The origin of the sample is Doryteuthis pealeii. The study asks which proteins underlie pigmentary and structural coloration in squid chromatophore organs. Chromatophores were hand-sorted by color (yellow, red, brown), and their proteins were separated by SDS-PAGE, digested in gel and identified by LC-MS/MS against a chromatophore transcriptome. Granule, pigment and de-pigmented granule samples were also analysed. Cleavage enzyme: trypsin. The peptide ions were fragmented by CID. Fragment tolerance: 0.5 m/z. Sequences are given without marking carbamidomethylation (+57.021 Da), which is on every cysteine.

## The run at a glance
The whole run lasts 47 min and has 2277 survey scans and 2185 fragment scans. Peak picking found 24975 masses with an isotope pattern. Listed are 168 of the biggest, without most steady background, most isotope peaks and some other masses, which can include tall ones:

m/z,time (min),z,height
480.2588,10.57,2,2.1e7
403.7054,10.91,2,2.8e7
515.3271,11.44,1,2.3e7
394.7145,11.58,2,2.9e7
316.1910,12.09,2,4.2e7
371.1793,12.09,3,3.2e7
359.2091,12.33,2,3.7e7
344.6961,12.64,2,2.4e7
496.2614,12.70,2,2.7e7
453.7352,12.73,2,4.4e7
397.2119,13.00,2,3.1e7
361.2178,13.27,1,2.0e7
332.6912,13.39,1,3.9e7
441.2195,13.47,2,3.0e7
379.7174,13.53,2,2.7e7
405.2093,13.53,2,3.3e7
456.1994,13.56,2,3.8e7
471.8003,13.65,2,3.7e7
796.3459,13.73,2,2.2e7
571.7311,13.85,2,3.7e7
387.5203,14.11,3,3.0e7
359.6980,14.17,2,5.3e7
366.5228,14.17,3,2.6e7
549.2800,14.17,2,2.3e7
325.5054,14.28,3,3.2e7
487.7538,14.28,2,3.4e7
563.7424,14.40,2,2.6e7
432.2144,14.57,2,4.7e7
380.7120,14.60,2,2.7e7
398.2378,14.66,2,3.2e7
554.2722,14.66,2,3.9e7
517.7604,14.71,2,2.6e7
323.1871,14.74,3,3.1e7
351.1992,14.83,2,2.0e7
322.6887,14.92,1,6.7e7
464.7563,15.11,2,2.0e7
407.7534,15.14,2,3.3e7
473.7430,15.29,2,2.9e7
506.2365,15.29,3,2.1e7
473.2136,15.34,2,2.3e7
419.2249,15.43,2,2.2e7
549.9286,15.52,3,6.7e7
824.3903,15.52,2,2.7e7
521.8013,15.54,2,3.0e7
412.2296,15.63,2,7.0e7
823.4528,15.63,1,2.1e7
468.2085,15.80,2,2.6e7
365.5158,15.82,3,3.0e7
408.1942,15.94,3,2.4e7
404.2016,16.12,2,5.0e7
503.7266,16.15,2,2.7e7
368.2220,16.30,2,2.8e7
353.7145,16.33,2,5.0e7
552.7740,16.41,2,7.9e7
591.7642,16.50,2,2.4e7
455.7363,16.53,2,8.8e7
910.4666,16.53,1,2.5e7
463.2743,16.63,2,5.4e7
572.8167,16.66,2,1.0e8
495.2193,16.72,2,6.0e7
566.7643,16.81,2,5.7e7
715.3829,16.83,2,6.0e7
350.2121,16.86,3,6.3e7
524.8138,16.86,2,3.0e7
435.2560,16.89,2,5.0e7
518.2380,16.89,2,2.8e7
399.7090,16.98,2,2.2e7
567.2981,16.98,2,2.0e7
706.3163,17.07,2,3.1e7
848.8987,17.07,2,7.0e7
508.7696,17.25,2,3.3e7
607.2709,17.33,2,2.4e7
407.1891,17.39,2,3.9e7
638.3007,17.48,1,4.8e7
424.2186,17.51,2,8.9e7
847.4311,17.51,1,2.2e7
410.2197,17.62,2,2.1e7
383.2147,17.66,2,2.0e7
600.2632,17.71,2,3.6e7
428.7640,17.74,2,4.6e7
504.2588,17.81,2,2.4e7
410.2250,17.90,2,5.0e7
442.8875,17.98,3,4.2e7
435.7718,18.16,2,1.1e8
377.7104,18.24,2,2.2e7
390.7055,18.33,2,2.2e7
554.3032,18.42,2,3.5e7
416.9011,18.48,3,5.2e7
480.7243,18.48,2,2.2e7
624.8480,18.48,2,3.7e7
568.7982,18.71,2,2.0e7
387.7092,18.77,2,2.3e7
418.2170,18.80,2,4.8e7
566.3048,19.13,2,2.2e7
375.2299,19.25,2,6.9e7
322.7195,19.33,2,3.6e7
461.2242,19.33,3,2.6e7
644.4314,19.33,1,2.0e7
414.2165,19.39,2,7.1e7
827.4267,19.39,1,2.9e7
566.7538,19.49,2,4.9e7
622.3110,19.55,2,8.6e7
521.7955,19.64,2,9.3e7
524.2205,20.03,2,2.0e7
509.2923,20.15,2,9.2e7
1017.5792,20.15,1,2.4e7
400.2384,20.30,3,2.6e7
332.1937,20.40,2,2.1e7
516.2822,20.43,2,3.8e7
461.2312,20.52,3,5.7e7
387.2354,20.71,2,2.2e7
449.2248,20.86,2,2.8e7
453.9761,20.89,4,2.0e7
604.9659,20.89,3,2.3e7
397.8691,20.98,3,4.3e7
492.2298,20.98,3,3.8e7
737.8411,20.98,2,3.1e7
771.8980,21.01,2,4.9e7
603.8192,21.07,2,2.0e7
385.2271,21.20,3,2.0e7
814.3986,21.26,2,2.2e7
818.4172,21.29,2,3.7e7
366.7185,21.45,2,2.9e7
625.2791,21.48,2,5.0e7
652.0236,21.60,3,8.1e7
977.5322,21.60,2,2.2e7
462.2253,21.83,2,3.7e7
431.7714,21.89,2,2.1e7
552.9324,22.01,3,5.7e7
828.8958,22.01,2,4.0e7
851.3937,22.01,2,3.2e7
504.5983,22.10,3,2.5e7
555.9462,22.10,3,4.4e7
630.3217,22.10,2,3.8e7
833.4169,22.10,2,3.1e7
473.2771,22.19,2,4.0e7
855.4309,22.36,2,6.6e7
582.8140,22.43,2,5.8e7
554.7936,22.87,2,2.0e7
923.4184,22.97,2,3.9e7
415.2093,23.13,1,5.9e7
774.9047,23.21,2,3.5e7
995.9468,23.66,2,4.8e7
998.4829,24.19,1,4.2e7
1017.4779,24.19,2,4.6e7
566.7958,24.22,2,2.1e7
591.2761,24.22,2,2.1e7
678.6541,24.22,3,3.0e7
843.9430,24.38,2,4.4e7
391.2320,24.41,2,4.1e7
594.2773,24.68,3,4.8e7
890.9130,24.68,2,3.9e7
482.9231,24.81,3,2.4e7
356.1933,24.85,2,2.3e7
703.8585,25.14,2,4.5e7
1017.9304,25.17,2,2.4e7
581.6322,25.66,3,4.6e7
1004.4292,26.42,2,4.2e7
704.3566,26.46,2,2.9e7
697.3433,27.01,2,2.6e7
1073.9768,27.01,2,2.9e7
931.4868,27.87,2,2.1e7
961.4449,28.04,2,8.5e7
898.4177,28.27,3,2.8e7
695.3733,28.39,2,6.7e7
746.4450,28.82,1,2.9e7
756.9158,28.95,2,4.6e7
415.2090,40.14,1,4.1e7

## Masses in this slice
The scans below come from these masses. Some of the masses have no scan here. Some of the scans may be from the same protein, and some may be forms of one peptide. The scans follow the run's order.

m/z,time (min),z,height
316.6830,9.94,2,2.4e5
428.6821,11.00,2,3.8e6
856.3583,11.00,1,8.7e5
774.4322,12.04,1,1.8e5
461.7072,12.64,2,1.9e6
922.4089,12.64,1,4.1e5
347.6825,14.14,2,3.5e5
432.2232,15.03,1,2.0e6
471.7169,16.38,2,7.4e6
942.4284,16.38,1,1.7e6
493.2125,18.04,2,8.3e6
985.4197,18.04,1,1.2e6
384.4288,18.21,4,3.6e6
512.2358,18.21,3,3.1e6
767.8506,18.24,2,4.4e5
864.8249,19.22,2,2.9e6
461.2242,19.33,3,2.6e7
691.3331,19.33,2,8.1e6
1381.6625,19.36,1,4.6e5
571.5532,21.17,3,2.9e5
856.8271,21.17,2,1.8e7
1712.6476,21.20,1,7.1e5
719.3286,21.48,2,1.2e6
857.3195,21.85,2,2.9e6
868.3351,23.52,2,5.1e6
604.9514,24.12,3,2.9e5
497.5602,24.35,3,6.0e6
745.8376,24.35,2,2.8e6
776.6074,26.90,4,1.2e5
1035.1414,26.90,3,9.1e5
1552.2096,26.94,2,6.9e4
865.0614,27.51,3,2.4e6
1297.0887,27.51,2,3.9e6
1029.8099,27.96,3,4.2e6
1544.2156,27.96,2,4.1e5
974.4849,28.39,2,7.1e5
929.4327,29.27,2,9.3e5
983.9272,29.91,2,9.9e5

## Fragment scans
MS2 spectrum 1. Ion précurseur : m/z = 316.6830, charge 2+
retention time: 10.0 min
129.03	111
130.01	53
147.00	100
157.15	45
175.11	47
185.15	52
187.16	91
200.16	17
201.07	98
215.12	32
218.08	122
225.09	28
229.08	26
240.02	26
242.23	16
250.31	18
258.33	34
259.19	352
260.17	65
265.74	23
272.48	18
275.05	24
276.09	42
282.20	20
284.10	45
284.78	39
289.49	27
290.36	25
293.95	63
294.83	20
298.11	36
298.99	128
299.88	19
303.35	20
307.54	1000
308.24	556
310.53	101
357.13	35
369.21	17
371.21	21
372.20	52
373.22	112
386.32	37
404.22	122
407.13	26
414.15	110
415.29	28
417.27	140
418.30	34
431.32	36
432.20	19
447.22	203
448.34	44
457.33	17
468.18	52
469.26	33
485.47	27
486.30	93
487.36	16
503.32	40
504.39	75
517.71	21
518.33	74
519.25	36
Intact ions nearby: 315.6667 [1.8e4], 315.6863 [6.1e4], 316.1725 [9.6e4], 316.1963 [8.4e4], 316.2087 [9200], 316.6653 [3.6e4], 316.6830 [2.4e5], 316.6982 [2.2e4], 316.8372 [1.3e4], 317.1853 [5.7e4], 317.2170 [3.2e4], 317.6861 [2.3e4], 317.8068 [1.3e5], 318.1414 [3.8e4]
Ranking: none found

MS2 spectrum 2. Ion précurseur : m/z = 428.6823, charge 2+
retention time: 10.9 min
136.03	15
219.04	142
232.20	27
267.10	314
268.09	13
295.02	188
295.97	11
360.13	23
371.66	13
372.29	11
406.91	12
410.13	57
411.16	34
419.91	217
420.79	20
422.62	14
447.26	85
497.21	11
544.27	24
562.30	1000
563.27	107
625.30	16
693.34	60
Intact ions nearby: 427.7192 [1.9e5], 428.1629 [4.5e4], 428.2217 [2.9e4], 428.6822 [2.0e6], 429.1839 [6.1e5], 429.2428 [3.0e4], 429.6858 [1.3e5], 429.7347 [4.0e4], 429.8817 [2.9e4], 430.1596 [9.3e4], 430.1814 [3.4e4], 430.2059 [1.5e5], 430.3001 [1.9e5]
Ranking:
1. YMDSQGR (confident)
Fragment annotation: 562.30 (y5), 267.10 (a2), 419.91 (prec-18^2), 295.02 (b2), 563.27 (y5+i), 447.26 (y4), 693.34 (y6), 410.13 (b3), 232.20 (y2), 544.27 (y5-18), 360.13 (y3), 625.30 (b5), 497.21 (b4)

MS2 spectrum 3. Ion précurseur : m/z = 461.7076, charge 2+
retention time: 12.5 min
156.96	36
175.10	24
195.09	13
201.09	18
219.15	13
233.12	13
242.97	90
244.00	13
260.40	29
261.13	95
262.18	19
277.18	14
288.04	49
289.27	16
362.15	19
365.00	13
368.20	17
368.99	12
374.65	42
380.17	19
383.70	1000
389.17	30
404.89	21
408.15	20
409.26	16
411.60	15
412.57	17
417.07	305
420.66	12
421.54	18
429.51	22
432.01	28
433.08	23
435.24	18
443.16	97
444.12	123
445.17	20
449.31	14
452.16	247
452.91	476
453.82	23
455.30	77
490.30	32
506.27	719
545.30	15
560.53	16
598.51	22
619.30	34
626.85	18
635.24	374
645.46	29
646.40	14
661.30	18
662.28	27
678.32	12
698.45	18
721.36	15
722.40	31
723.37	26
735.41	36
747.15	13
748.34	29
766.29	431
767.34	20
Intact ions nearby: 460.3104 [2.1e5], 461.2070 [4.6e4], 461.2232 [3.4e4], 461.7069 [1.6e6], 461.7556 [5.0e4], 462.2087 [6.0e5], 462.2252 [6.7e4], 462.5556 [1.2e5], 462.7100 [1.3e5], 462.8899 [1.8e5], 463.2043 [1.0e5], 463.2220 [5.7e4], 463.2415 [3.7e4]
Ranking:
1. GVMEPM[Oxidation]SR (confident)
Fragment annotation: 383.70 (y6^2), 506.27 (y4), 452.91 (prec-18^2), 766.29 (y6), 635.24 (y5), 417.07 (b4), 288.04 (b3), 156.96 (b2), 389.17 (a4), 175.10 (y1), 767.34 (y6+i)

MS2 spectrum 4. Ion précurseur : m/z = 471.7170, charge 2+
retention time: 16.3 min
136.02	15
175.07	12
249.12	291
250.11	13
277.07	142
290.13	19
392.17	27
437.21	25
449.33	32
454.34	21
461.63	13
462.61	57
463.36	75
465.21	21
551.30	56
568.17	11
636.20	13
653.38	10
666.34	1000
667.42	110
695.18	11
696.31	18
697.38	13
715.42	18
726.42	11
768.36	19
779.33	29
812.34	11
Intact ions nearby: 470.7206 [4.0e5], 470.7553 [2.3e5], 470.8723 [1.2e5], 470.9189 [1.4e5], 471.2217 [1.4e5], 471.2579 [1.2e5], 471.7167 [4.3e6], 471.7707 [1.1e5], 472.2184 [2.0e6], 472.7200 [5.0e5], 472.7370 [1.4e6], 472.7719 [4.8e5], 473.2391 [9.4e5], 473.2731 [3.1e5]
Ranking:
1. YIDNFDR (confident)
Fragment annotation: 666.34 (y5), 249.12 (a2), 277.07 (b2), 667.42 (y5+i), 462.61 (prec-18^2), 551.30 (y4), 779.33 (y6), 392.17 (b3), 437.21 (y3), 290.13 (y2), 768.36 (b6), 175.07 (y1)

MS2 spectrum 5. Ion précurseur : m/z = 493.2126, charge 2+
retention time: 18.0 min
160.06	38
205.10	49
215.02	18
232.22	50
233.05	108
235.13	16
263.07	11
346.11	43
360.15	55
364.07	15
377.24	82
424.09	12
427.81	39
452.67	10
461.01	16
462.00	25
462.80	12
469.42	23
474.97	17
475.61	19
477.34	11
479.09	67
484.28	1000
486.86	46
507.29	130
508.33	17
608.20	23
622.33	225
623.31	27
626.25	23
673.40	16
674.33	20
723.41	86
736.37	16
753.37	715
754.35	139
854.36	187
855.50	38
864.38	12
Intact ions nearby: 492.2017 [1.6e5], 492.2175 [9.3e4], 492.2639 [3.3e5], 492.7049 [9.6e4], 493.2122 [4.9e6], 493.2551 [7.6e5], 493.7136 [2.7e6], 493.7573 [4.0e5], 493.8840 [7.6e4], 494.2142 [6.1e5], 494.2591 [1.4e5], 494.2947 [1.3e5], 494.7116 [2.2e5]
Ranking:
1. MTMDFQGR (confident)
Fragment annotation: 484.28 (prec-18^2), 753.37 (y6), 622.33 (y5), 854.36 (y7), 754.35 (b6), 507.29 (y4), 233.05 (b2), 377.24 (y6^2), 479.09 (b4), 360.15 (y3), 232.22 (y2), 205.10 (a2), 346.11 (b3-18), 427.81 (y7^2), 855.50 (y7+i), 623.31 (y5+i), 626.25 (b5), 608.20 (b5-18), 508.33 (y4+i)

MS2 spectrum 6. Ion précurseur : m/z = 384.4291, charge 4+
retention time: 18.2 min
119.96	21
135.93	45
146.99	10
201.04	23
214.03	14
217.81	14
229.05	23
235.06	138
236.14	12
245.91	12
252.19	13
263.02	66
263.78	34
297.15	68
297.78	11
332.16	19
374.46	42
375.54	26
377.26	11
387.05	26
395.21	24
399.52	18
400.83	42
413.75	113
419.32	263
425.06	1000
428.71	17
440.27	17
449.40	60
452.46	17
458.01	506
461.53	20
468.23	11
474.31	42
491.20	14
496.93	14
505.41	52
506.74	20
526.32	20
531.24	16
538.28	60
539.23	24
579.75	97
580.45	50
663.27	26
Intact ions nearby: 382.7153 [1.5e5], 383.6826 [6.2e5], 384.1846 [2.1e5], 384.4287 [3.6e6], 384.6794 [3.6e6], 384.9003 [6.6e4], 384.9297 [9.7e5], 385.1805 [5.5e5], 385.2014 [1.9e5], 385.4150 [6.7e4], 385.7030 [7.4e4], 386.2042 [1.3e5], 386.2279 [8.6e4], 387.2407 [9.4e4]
Ranking:
1. YVNPFNHHMYGR (confident)
Fragment annotation: 425.06 (y10^3), 458.01 (y7^2 or y11^3), 419.32 (y10-17^3), 235.06 (a2), 579.75 (y9^2), 263.02 (b2), 505.41 (b8^2), 474.31 (b4), 400.83 (y6^2), 663.27 (y5), 395.21 (y3), 119.96 (immonium F), 526.32 (y4)

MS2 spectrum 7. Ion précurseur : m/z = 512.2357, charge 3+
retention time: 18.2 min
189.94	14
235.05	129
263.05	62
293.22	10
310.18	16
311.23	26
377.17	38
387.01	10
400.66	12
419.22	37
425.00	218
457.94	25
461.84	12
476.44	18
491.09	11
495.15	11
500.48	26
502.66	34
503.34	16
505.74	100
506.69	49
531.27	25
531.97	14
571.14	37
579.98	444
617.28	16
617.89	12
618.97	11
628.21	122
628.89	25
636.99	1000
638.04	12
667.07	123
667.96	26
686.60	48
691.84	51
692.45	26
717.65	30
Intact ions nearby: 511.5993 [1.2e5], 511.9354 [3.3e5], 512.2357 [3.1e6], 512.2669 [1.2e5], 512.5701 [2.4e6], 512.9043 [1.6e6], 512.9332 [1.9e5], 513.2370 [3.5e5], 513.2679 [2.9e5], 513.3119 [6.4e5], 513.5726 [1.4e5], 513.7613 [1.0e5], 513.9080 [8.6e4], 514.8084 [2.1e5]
The same neutral mass as scan 6, at another charge and at about the same time. The peaks in common include that scan's b2, b8^2, y9^2 and y10^3.
Ranking:
1. YVNPFNHHMYGR (confident)
Fragment annotation: 636.99 (y10^2), 579.98 (y9^2), 425.00 (y10^3), 235.05 (a2), 628.21 (y10-17^2 or y10-18^2), 505.74 (b8^2), 263.05 (b2), 686.60 (y11^2), 531.27 (y8^2)

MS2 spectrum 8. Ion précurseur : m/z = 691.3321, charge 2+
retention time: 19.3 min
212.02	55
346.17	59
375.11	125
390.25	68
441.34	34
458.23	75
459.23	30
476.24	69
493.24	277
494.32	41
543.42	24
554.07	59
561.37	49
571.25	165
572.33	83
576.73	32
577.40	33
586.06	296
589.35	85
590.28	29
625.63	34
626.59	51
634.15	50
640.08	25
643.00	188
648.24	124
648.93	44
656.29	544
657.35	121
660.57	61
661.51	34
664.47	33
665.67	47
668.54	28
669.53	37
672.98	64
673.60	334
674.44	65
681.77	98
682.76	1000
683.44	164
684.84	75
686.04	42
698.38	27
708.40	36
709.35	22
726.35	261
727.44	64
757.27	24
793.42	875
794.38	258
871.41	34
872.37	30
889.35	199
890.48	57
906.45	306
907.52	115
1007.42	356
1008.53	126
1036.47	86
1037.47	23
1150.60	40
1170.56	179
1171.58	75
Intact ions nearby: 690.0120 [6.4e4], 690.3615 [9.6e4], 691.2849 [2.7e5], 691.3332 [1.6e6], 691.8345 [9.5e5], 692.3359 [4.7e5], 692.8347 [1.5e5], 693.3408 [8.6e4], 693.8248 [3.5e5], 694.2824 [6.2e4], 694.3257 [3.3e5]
Ranking:
1. PNYTLHYFNGR (confident)
Fragment annotation: 682.76 (prec-18^2), 793.42 (y6), 656.29 (y5), 1007.42 (y8), 906.45 (y7), 586.06 (y9^2), 493.24 (y4), 726.35 (b6), 794.38 (y6+i), 889.35 (b7), 643.00 (y10^2), 1170.56 (y9), 571.25 (b5-18), 1008.53 (y8+i), 375.11 (b3), 657.35 (y5+i), 907.52 (y7+i), 1036.47 (b8), 589.35 (b5), 572.33 (b5-18+i), 458.23 (b4-18), 1171.58 (y9+i), 727.44 (b6+i), 346.17 (y3), 890.48 (b7+i), 212.02 (b2), 494.32 (y4+i), 1150.60 (b9), 708.40 (b6-18), 871.41 (b7-18), 590.28 (b5+i), 698.38 (a6), 1037.47 (b8+i)

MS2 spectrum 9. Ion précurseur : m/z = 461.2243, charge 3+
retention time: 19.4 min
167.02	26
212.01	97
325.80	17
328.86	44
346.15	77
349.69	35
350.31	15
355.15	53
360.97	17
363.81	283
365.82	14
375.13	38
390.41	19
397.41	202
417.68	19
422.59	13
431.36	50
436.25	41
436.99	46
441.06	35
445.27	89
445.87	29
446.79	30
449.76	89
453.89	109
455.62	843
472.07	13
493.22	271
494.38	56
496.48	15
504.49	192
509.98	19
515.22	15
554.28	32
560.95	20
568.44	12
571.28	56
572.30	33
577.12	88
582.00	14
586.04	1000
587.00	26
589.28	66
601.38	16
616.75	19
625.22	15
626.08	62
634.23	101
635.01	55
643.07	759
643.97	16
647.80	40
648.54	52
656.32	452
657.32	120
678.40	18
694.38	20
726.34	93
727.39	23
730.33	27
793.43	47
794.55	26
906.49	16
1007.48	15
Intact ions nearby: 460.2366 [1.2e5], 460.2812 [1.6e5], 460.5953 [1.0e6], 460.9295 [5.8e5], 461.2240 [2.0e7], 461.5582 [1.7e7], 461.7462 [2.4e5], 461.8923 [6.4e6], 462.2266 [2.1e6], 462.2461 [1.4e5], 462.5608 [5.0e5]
The same neutral mass as scan 8, in a different charge state and at about the same time. The peaks in common include scan 8's y3, y4, y5, y6, y7, y8, y9^2 and y10^2.
Ranking:
1. PNYTLHYFNGR (confident)
Fragment annotation: 586.04 (y9^2), 455.62 (prec-18^3), 643.07 (y10^2), 656.32 (y5), 363.81 (b6^2), 493.22 (y4), 397.41 (y6^2), 504.49 (y8^2), 657.32 (y5+i), 453.89 (y7^2), 634.23 (y10-17^2 or y10-18^2), 212.01 (b2), 726.34 (b6), 445.27 (b7^2), 346.15 (y3), 589.28 (b5), 494.38 (y4+i), 571.28 (b5-18), 793.43 (y6), 328.86 (y5^2), 436.25 (b7-18^2), 375.13 (b3), 794.55 (y6+i), 727.39 (b6+i), 906.49 (y7), 1007.48 (y8)

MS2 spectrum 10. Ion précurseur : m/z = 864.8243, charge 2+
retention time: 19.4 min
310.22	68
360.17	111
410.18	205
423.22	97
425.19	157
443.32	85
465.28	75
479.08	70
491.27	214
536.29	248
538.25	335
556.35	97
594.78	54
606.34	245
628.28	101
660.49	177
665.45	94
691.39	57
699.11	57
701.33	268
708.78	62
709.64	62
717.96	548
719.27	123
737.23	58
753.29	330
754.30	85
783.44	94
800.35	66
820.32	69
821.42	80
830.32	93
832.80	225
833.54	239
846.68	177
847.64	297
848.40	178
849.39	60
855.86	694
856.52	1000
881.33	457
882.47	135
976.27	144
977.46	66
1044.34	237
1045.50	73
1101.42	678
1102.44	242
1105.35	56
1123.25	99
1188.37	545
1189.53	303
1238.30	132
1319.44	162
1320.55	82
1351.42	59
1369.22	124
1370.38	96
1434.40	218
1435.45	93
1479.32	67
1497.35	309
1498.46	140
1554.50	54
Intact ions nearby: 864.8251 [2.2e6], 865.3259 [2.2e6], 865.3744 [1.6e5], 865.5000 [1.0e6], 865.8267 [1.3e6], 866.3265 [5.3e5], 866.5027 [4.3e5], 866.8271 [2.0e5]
Ranking:
1. YMDMSGYQM[Oxidation]DMQGR (confident)
Fragment annotation: 855.86 (prec-18^2), 1101.42 (y9), 717.96 (y12^2), 1188.37 (y10), 881.33 (y7), 753.29 (y6), 1497.35 (b12), 1189.53 (y10+i), 606.34 (y5), 1102.44 (y9+i), 1044.34 (y8), 1434.40 (y12), 491.27 (y4), 410.18 (b3), 660.49 (y11^2), 1319.44 (y11), 976.27 (b8), 1498.46 (b12+i), 882.47 (y7+i), 1238.30 (b10), 1369.22 (b11), 360.17 (y3), 628.28 (b5), 1123.25 (b9), 1370.38 (b11+i), 783.44 (y13^2), 1435.45 (y12+i), 830.32 (b7-18), 754.30 (y6+i), 1320.55 (y11+i), 1045.50 (y8+i), 820.32 (a7), 1479.32 (b12-18), 977.46 (b8+i), 708.78 (y12-18^2), 1351.42 (b11-18), 1105.35 (b9-18), 594.78 (y10^2), 1554.50 (b13)

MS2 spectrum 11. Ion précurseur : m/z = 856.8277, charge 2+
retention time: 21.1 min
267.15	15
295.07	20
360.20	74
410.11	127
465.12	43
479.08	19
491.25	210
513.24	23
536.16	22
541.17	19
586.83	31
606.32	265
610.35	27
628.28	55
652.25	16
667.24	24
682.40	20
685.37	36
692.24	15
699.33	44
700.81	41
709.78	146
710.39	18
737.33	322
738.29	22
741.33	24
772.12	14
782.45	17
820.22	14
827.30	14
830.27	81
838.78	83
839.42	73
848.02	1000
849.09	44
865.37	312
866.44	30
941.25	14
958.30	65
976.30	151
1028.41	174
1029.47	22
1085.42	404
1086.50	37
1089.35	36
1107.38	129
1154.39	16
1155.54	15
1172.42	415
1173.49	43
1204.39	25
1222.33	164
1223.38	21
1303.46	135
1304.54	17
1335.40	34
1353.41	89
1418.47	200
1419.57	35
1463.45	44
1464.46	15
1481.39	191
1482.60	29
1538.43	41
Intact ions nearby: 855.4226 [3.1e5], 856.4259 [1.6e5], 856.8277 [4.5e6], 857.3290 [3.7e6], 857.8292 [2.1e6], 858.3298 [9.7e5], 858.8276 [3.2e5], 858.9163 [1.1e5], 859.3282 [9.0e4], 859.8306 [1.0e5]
Relative to scan 10, this peptide measures about 15.99 Da lighter. Shared peaks include scan 10's b3, b5, b8, y3, y4 and y5. Moved by the same mass: that scan's b9 to 1107.38, b10 to 1222.33, b11 to 1353.41, b12 to 1481.39, b13 to 1538.43.
Ranking:
1. YMDMSGYQMDMQGR (confident)
Fragment annotation: 848.02 (prec-18^2), 1172.42 (y10), 1085.42 (y9), 737.33 (y6), 865.37 (y7), 606.32 (y5), 491.25 (y4), 1418.47 (y12), 1481.39 (b12), 1028.41 (y8), 1222.33 (b10), 976.30 (b8), 709.78 (y12^2), 1303.46 (y11), 1107.38 (b9), 410.11 (b3), 1353.41 (b11), 830.27 (b7-18), 360.20 (y3), 958.30 (b8-18), 628.28 (b5), 1463.45 (b12-18), 1173.49 (y10+i), 700.81 (y12-18^2), 1538.43 (b13), 1086.50 (y9+i), 1089.35 (b9-18), 685.37 (b6), 1419.57 (y12+i), 1335.40 (b11-18), 586.83 (y10^2), 866.44 (y7+i), 1204.39 (b10-18), 667.24 (b6-18), 513.24 (a4), 738.29 (y6+i), 1029.47 (y8+i), 1223.38 (b10+i), 295.07 (b2), 541.17 (b4), 1304.54 (y11+i)

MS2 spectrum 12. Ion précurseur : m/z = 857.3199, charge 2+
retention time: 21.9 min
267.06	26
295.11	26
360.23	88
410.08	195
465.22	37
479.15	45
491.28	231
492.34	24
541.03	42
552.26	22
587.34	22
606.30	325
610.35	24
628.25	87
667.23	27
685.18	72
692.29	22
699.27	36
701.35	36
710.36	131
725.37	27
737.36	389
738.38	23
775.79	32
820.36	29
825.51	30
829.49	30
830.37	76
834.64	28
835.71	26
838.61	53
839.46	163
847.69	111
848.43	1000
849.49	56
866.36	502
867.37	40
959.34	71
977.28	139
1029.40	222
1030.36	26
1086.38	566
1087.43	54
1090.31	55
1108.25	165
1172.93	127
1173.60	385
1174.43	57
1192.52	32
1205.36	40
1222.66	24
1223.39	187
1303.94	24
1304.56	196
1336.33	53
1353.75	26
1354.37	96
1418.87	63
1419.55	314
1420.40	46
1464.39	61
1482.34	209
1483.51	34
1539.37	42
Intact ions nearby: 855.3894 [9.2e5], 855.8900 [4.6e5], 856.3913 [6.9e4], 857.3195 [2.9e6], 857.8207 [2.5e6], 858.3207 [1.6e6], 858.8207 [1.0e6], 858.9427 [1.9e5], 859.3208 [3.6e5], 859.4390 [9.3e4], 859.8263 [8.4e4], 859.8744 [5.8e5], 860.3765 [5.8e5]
Against scan 11, the neutral mass is about 0.98 Da heavier. Shared peaks include scan 11's b2, b3, b5, b6, y3, y4, y5 and y6.
Ranking:
1. YMDMSGYQ[Deamidated]MDMQGR (confident)
Fragment annotation: 848.43 (prec-18^2), 1086.38 (y9), 866.36 (y7), 737.36 (y6), 1173.60 (y10), 606.30 (y5), 1419.55 (y12), 491.28 (y4), 1029.40 (y8), 1482.34 (b12), 1304.56 (y11), 410.08 (b3), 1223.39 (b10), 1108.25 (b9), 977.28 (b8), 710.36 (y12^2), 1354.37 (b11), 360.23 (y3), 628.25 (b5), 830.37 (b7-18), 685.18 (b6), 959.34 (b8-18), 1174.43 (y10+i), 1090.31 (b9-18), 1087.43 (y9+i), 1420.40 (y12+i), 1205.36 (b10-18), 867.37 (y7+i), 1483.51 (b12+i), 775.79 (y13^2), 820.36 (a7), 667.23 (b6-18), 267.06 (a2), 295.11 (b2), 1030.36 (y8+i), 492.34 (y4+i), 610.35 (b5-18), 738.38 (y6+i), 587.34 (y10^2)

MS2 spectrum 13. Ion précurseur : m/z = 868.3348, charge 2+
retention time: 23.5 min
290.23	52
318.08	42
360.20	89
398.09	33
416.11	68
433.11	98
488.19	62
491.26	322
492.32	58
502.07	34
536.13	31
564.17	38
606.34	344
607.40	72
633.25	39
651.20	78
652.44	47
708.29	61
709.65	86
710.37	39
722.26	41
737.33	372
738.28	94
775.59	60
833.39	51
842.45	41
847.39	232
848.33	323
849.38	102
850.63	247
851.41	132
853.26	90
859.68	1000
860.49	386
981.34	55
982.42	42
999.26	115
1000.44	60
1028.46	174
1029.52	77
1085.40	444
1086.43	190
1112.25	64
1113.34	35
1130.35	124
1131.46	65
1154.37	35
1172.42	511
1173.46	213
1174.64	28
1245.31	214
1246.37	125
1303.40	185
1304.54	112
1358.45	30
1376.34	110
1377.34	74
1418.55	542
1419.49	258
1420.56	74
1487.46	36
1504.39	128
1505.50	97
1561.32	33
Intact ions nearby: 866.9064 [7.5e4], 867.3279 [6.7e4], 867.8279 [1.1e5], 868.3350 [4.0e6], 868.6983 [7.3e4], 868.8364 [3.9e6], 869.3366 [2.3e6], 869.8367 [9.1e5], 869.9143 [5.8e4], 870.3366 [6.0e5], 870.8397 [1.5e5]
Ranking:
1. WMDMSGYQMDMQGR (confident)
Fragment annotation: 859.68 (prec-18^2), 1418.55 (y12), 1172.42 (y10), 1085.40 (y9), 737.33 (y6), 606.34 (y5), 848.33 (y7-17), 491.26 (y4), 1419.49 (y12+i), 847.39 (y7-18), 1245.31 (b10), 1173.46 (y10+i), 1086.43 (y9+i), 1303.40 (y11), 1028.46 (y8), 1504.39 (b12), 1246.37 (b10+i), 1130.35 (b9), 999.26 (b8), 1304.54 (y11+i), 1376.34 (b11), 849.38 (y7-17+i), 433.11 (b3), 1505.50 (b12+i), 738.28 (y6+i), 853.26 (b7-18), 360.20 (y3), 709.65 (y12^2), 651.20 (b5), 1029.52 (y8+i), 1377.34 (b11+i), 607.40 (y5+i), 416.11 (b3-17), 1131.46 (b9+i), 1112.25 (b9-18), 708.29 (b6), 1000.44 (b8+i), 492.32 (y4+i), 981.34 (b8-18), 290.23 (a2), 318.08 (b2), 633.25 (b5-18), 564.17 (b4), 1487.46 (b12-17), 1154.37 (y10-18), 1561.32 (b13), 536.13 (a4), 1358.45 (b11-18)

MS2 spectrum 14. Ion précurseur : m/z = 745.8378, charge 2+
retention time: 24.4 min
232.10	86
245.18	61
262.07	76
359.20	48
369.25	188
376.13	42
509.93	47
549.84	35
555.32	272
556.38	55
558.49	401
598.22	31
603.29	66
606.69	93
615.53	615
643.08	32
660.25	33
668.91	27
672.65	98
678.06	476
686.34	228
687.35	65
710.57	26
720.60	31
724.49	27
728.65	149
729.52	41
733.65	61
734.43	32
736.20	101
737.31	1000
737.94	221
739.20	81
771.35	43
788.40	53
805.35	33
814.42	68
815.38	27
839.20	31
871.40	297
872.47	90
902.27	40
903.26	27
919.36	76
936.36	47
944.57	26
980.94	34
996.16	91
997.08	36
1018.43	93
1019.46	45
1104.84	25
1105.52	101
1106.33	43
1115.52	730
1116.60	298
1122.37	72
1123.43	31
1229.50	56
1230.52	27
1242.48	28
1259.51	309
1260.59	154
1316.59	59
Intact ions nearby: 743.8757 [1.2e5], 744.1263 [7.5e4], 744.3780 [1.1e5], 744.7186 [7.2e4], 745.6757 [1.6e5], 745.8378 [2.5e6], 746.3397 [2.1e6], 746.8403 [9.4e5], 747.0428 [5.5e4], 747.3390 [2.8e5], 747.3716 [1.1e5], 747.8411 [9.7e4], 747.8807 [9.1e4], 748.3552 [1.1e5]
Ranking:
1. FNNPFGQMWHGR (confident)
Fragment annotation: 737.31 (prec-18^2), 1115.52 (y9), 615.53 (y10^2), 558.49 (y9^2), 1259.51 (b10), 1116.60 (y9+i), 871.40 (y7), 555.32 (y4), 686.34 (y5), 369.25 (y3), 1260.59 (b10+i), 1105.52 (b9-17), 672.65 (y11^2), 1018.43 (y8), 872.47 (y7+i), 232.10 (y2), 919.36 (b8-17), 262.07 (b2), 1122.37 (b9), 814.42 (y6), 603.29 (b5-17), 687.35 (y5+i), 245.18 (b2-17), 1316.59 (b11), 1229.50 (y10), 556.38 (y4+i), 788.40 (b7-17), 359.20 (b3-17), 509.93 (y8^2), 936.36 (b8), 1019.46 (y8+i), 1106.33 (b9-17+i), 376.13 (b3), 805.35 (b7), 660.25 (b6-17), 1123.43 (b9+i), 1242.48 (b10-17), 1230.52 (y10+i), 815.38 (y6+i)

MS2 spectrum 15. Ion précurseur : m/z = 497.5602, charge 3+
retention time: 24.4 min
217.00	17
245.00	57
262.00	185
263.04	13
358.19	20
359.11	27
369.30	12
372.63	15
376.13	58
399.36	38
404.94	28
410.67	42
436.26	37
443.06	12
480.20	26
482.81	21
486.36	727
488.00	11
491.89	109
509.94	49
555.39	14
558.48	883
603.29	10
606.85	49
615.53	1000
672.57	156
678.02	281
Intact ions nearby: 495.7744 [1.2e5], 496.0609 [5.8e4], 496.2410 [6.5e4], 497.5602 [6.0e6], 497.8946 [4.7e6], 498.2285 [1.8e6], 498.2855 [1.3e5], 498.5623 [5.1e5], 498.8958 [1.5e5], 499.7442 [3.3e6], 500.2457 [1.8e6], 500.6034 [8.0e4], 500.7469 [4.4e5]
Same neutral mass as scan 14, at another charge and at about the same time. Recurring here: scan 14's b2, b3, y8^2, y9^2, y10^2 and y11^2.
Ranking:
1. FNNPFGQMWHGR (confident)
Fragment annotation: 615.53 (y10^2), 558.48 (y9^2), 262.00 (b2), 672.57 (y11^2), 491.89 (prec-18^3), 376.13 (b3), 509.94 (y8^2), 410.67 (y10^3), 436.26 (y7^2), 359.11 (b3-17)

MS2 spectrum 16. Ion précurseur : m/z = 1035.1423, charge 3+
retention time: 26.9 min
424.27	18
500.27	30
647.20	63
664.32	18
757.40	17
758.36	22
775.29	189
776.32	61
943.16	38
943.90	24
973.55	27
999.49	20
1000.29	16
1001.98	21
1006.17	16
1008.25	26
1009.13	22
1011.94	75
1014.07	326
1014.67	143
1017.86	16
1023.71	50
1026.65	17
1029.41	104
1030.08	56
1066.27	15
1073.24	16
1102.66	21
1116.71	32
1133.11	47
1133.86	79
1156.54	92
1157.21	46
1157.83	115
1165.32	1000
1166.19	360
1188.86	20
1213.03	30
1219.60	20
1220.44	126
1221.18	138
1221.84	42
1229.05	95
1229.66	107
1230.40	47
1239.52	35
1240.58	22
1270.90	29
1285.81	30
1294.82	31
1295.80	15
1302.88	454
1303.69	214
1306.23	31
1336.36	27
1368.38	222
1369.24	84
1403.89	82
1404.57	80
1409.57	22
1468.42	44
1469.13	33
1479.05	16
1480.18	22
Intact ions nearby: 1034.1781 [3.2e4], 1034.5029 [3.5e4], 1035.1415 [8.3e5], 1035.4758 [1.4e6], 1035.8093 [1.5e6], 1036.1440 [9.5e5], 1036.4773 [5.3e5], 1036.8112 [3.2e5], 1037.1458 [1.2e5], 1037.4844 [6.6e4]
Ranking:
1. APEAMFQPSFLGMESAGIHETTYNSIM[Oxidation]K (probable)
Fragment annotation: 1165.32 (y21^2), 1302.88 (y23^2), 1368.38 (y24^2), 775.29 (b7), 1220.44 (y22-18^2 or y22-17^2), 1029.41 (prec-18^3), 1229.05 (y22^2), 1156.54 (y21-17^2 or y21-18^2), 1403.89 (y25^2), 647.20 (b6), 776.32 (b7+i), 1468.42 (y26^2), 943.16 (y17^2), 500.27 (b5), 973.55 (y8), 758.36 (b7-17), 1409.57 (y12), 1102.66 (y9), 1219.60 (b11)

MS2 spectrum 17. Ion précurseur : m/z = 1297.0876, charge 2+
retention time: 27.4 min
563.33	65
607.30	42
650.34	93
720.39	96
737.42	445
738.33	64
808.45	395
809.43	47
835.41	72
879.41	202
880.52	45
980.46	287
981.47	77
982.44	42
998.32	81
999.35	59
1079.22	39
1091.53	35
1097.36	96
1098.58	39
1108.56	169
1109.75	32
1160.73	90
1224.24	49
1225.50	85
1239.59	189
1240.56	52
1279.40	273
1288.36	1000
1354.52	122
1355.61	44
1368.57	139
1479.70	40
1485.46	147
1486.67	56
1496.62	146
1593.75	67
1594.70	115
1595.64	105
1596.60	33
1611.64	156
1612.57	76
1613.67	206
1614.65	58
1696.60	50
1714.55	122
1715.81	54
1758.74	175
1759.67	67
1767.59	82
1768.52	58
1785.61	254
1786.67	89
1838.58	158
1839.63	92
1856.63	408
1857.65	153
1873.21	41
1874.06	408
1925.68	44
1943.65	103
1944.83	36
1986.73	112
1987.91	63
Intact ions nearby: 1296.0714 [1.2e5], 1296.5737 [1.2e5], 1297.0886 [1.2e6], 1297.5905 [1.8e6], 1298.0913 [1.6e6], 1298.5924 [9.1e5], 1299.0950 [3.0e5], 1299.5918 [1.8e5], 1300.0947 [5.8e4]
Ranking:
1. LCYVALDFDQEMQTAASSSSLEK (confident)
Fragment annotation: 1288.36 (prec-18^2), 737.42 (y7), 1856.63 (b16), 1874.06 (y17), 808.45 (y8), 980.46 (y10), 1785.61 (b15), 1613.67 (b13), 879.41 (y9), 1239.59 (y12), 1758.74 (y16), 1108.56 (y11), 1838.58 (b16-18), 1611.64 (y15), 1857.65 (b16+i), 1485.46 (b12), 1496.62 (y14), 1368.57 (y13), 1714.55 (b14), 1354.52 (b11), 1594.70 (y15-17), 1986.73 (y18), 1943.65 (b17), 720.39 (b6), 1097.36 (b9), 650.34 (y6), 1839.63 (b16-18+i), 1160.73 (y21^2), 1786.67 (b15+i), 1225.50 (b10), 1767.59 (b15-18), 981.47 (y10+i), 1612.57 (y15+i), 835.41 (b7), 1593.75 (y15-18), 1759.67 (y16+i), 563.33 (y5), 738.33 (y7+i), 1987.91 (y18+i), 1614.65 (b13+i), 1768.52 (b15-18+i), 1696.60 (b14-18), 809.43 (y8+i), 880.52 (y9+i), 1925.68 (b17-18), 1355.61 (b11+i), 607.30 (b5), 1479.70 (y14-17), 1944.83 (b17+i), 1091.53 (y11-17), 1109.75 (y11+i)

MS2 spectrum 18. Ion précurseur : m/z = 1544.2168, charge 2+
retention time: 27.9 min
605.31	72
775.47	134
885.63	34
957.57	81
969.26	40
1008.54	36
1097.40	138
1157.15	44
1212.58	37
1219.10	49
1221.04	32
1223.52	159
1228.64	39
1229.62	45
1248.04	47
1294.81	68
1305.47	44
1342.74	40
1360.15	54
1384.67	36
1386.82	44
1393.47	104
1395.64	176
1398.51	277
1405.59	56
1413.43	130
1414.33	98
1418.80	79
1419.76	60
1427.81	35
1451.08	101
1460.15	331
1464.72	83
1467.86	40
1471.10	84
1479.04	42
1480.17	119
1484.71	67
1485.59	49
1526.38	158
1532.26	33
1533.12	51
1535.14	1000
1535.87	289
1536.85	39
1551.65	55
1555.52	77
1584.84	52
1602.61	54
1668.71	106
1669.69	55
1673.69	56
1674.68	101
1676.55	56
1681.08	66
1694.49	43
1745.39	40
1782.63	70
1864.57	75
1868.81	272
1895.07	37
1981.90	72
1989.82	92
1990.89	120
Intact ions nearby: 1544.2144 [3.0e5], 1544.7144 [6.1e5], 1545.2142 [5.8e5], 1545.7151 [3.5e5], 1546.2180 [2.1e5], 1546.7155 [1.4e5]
Relative to scan 16, the neutral mass is about 15.99 Da lighter. Recurring here: scan 16's b7. Moved by the same mass, divided by the ion's charge: that scan's y8 to 957.57, y12 to 1393.47, y21^2 to 1157.15, y22^2 to 1221.04, y23^2 to 1294.81.
Ranking:
1. APEAMFQPSFLGMESAGIHETTYNSIMK (confident)
Fragment annotation: 1535.14 (prec-18^2), 1460.15 (y26^2), 1868.81 (y17), 1395.64 (y25^2), 1223.52 (y10), 775.47 (b7), 1393.47 (y12), 1451.08 (y26-18^2), 1471.10 (b27^2), 1464.72 (y13), 957.57 (y8), 1981.90 (y18), 1294.81 (y23^2), 1551.65 (y14), 1360.15 (y24^2), 1157.15 (y21^2), 1221.04 (y22^2)

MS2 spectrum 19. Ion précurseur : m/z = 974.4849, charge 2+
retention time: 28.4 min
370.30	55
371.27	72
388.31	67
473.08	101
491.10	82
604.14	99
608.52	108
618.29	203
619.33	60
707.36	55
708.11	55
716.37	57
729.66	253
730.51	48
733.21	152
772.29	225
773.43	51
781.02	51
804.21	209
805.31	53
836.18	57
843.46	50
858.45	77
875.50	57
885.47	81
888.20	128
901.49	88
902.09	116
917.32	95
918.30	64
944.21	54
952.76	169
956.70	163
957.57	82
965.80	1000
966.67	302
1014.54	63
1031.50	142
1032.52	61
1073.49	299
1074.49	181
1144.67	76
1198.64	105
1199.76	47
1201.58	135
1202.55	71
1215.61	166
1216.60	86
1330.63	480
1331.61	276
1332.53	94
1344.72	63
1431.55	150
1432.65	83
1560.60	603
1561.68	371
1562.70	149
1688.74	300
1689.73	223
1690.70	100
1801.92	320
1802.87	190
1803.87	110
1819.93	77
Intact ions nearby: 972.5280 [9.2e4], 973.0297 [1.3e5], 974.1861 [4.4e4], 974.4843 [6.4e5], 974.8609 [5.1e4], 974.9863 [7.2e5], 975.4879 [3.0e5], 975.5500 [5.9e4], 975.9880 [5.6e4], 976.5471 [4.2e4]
Ranking:
1. [Acetyl]-MTSELEALRQETEQLK (confident)
Fragment annotation: 965.80 (prec-18^2), 1560.60 (b13), 1330.63 (b11), 1561.68 (b13+i), 1801.92 (b15), 1688.74 (b14), 1073.49 (b9), 1331.61 (b11+i), 729.66 (y12^2), 1689.73 (b14+i), 804.21 (b7), 618.29 (y5), 1802.87 (b15+i), 1074.49 (b9+i), 1215.61 (y10), 733.21 (b6), 1431.55 (b12), 1031.50 (y8), 1201.58 (b10), 888.20 (y15^2), 608.52 (y10^2), 1198.64 (y10-17), 473.08 (b4-18), 604.14 (b5), 917.32 (b8), 901.49 (b15^2), 1216.60 (y10+i), 1432.65 (b12+i), 491.10 (b4), 858.45 (y7-17), 1144.67 (y9), 371.27 (y3-17), 1202.55 (b10+i), 388.31 (y3), 918.30 (b8+i), 1014.54 (y8-17), 1344.72 (y11), 1032.52 (y8+i), 619.33 (y5+i), 875.50 (y7), 370.30 (y3-18), 805.31 (b7+i), 781.02 (b13^2), 1199.76 (y10-17+i)

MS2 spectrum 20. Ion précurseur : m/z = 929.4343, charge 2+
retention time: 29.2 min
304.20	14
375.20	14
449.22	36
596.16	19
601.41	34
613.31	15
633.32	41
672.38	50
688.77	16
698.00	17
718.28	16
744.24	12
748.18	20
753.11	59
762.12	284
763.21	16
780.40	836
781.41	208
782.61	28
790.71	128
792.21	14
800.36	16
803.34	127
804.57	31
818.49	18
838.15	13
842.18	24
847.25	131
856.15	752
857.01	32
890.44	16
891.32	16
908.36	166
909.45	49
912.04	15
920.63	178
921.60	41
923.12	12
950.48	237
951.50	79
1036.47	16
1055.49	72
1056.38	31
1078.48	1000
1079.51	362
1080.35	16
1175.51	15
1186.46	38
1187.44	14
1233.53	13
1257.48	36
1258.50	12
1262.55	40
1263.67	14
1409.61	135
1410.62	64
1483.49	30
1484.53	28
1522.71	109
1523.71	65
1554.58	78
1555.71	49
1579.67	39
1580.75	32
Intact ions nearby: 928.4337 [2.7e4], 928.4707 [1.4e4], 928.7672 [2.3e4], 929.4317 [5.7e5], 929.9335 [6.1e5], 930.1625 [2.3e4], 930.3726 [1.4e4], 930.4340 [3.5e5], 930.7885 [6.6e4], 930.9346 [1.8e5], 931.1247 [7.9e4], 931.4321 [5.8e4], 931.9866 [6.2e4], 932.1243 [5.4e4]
Ranking:
1. FRAPEAMFQPSFLGME (confident)
Fragment annotation: 1078.48 (b9), 780.40 (y7), 856.15 (y15^2 or b15^2), 1079.51 (b9+i), 762.12 (b13^2), 950.48 (b8), 781.41 (y7+i), 920.63 (prec-18^2), 908.36 (y8), 1409.61 (b12), 790.71 (b14^2), 803.34 (b7), 1522.71 (b13), 951.50 (b8+i), 1554.58 (y14), 1055.49 (y9), 1523.71 (b13+i), 1410.62 (b12+i), 672.38 (b6), 1555.71 (y14+i), 909.45 (y8+i), 1262.55 (b11), 1579.67 (b14), 1186.46 (y10), 1257.48 (y11), 449.22 (y4), 601.41 (b5), 1580.75 (b14+i), 1056.38 (y9+i), 1483.49 (y13), 1484.53 (y13+i), 1175.51 (b10), 1263.67 (b11+i), 375.20 (b3), 1187.44 (y10+i), 1258.50 (y11+i)

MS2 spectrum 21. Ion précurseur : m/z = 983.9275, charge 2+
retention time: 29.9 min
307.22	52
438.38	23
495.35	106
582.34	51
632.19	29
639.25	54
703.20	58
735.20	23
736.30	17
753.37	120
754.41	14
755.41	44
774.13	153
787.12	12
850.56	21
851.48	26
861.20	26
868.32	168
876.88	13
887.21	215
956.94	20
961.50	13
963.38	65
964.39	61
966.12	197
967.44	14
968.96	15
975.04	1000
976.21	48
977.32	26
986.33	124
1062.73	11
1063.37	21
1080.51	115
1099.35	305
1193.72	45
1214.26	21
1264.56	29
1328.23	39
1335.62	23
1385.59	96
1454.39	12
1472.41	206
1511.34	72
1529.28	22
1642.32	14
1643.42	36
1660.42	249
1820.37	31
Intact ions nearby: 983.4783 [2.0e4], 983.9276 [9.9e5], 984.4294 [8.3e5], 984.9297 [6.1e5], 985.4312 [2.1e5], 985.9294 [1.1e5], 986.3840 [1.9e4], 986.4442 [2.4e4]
Ranking:
1. [Acetyl]-MDDEVAALVIDNGSGMCK (confident)
Fragment annotation: 975.04 (prec-18^2), 1099.35 (b10), 1660.42 (b16), 887.21 (b8), 1472.41 (b14), 868.32 (y8), 774.13 (b7), 986.33 (b9), 753.37 (y7), 1080.51 (y10), 495.35 (y4), 1385.59 (b13), 963.38 (y9-18), 703.20 (b6), 639.25 (y6), 307.22 (y2), 582.34 (y5), 1193.72 (y11), 1264.56 (y12), 632.19 (b5), 1335.62 (y13), 438.38 (y3), 735.20 (y7-18), 1063.37 (y10-17), 754.41 (y7+i)

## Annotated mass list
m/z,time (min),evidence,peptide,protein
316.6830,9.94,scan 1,unknown,-
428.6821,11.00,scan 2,YMDSQGR,Reflectin-like protein A1 (D3UA43)
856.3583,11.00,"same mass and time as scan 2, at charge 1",YMDSQGR,Reflectin-like protein A1 (D3UA43)
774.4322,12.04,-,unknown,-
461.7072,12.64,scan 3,GVMEPM[Oxidation]SR,Reflectin-like protein A1 (D3UA43)
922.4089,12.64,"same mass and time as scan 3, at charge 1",GVMEPM[Oxidation]SR,Reflectin-like protein A1 (D3UA43)
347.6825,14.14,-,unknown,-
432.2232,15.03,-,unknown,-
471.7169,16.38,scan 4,YIDNFDR,Reflectin-like protein A1 (D3UA43)
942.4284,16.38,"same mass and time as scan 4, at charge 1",YIDNFDR,Reflectin-like protein A1 (D3UA43)
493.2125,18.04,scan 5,MTMDFQGR,Reflectin-like protein A1 (D3UA43)
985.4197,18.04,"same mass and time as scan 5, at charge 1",MTMDFQGR,Reflectin-like protein A1 (D3UA43)
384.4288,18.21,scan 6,YVNPFNHHMYGR,Reflectin-like protein A1 (D3UA43)
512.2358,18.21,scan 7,YVNPFNHHMYGR,Reflectin-like protein A1 (D3UA43)
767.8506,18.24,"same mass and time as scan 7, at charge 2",YVNPFNHHMYGR,Reflectin-like protein A1 (D3UA43)
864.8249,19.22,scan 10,YMDMSGYQM[Oxidation]DMQGR,Reflectin-like protein A1 (D3UA43)
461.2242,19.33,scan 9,PNYTLHYFNGR,Scry
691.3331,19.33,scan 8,PNYTLHYFNGR,Scry
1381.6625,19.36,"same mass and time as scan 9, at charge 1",PNYTLHYFNGR,Scry
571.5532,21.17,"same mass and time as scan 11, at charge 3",YMDMSGYQMDMQGR,Reflectin-like protein A1 (D3UA43)
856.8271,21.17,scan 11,YMDMSGYQMDMQGR,Reflectin-like protein A1 (D3UA43)
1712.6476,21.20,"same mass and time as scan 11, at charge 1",YMDMSGYQMDMQGR,Reflectin-like protein A1 (D3UA43)
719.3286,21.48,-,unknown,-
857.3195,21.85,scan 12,YMDMSGYQ[Deamidated]MDMQGR,Reflectin-like protein A1 (D3UA43)
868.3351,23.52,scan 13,WMDMSGYQMDMQGR,Reflectin-like protein A1 (D3UA43)
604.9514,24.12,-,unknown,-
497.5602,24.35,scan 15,FNNPFGQMWHGR,Reflectin-like protein A1 (D3UA43)
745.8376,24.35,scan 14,FNNPFGQMWHGR,Reflectin-like protein A1 (D3UA43)
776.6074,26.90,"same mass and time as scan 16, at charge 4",APEAMFQPSFLGMESAGIHETTYNSIM[Oxidation]K,a variant or close relative of Beta actin (A4D0I0)
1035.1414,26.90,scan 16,APEAMFQPSFLGMESAGIHETTYNSIM[Oxidation]K,a variant or close relative of Beta actin (A4D0I0)
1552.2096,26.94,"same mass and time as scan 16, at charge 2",APEAMFQPSFLGMESAGIHETTYNSIM[Oxidation]K,a variant or close relative of Beta actin (A4D0I0)
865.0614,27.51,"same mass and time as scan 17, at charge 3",LCYVALDFDQEMQTAASSSSLEK,Beta actin (A4D0I0)
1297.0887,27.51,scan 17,LCYVALDFDQEMQTAASSSSLEK,Beta actin (A4D0I0)
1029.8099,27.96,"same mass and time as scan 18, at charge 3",APEAMFQPSFLGMESAGIHETTYNSIMK,a variant or close relative of Beta actin (A4D0I0)
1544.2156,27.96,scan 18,APEAMFQPSFLGMESAGIHETTYNSIMK,a variant or close relative of Beta actin (A4D0I0)
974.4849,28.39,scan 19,[Acetyl]-MTSELEALRQETEQLK,Guanine nucleotide-binding protein subunit beta (Q6TQF6)
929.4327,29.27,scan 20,FRAPEAMFQPSFLGME,a variant or close relative of Beta actin (A4D0I0)
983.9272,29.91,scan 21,[Acetyl]-MDDEVAALVIDNGSGMCK,Beta actin (A4D0I0)

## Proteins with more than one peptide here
- Scans 2, 3, 4, 5, 6, 7, 10, 11, 12, 13, 14 and 15: 8 peptides of Reflectin-like protein A1 (D3UA43, Doryteuthis pealeii). These scans cover residues 20-42, 88-101, 109-120, 157-170, 178-189 and 336-342 of its 350 residues.
- Scans 16, 17, 18, 20 and 21: 4 peptides of Beta actin (A4D0I0, Doryteuthis pealeii) or of its close relatives.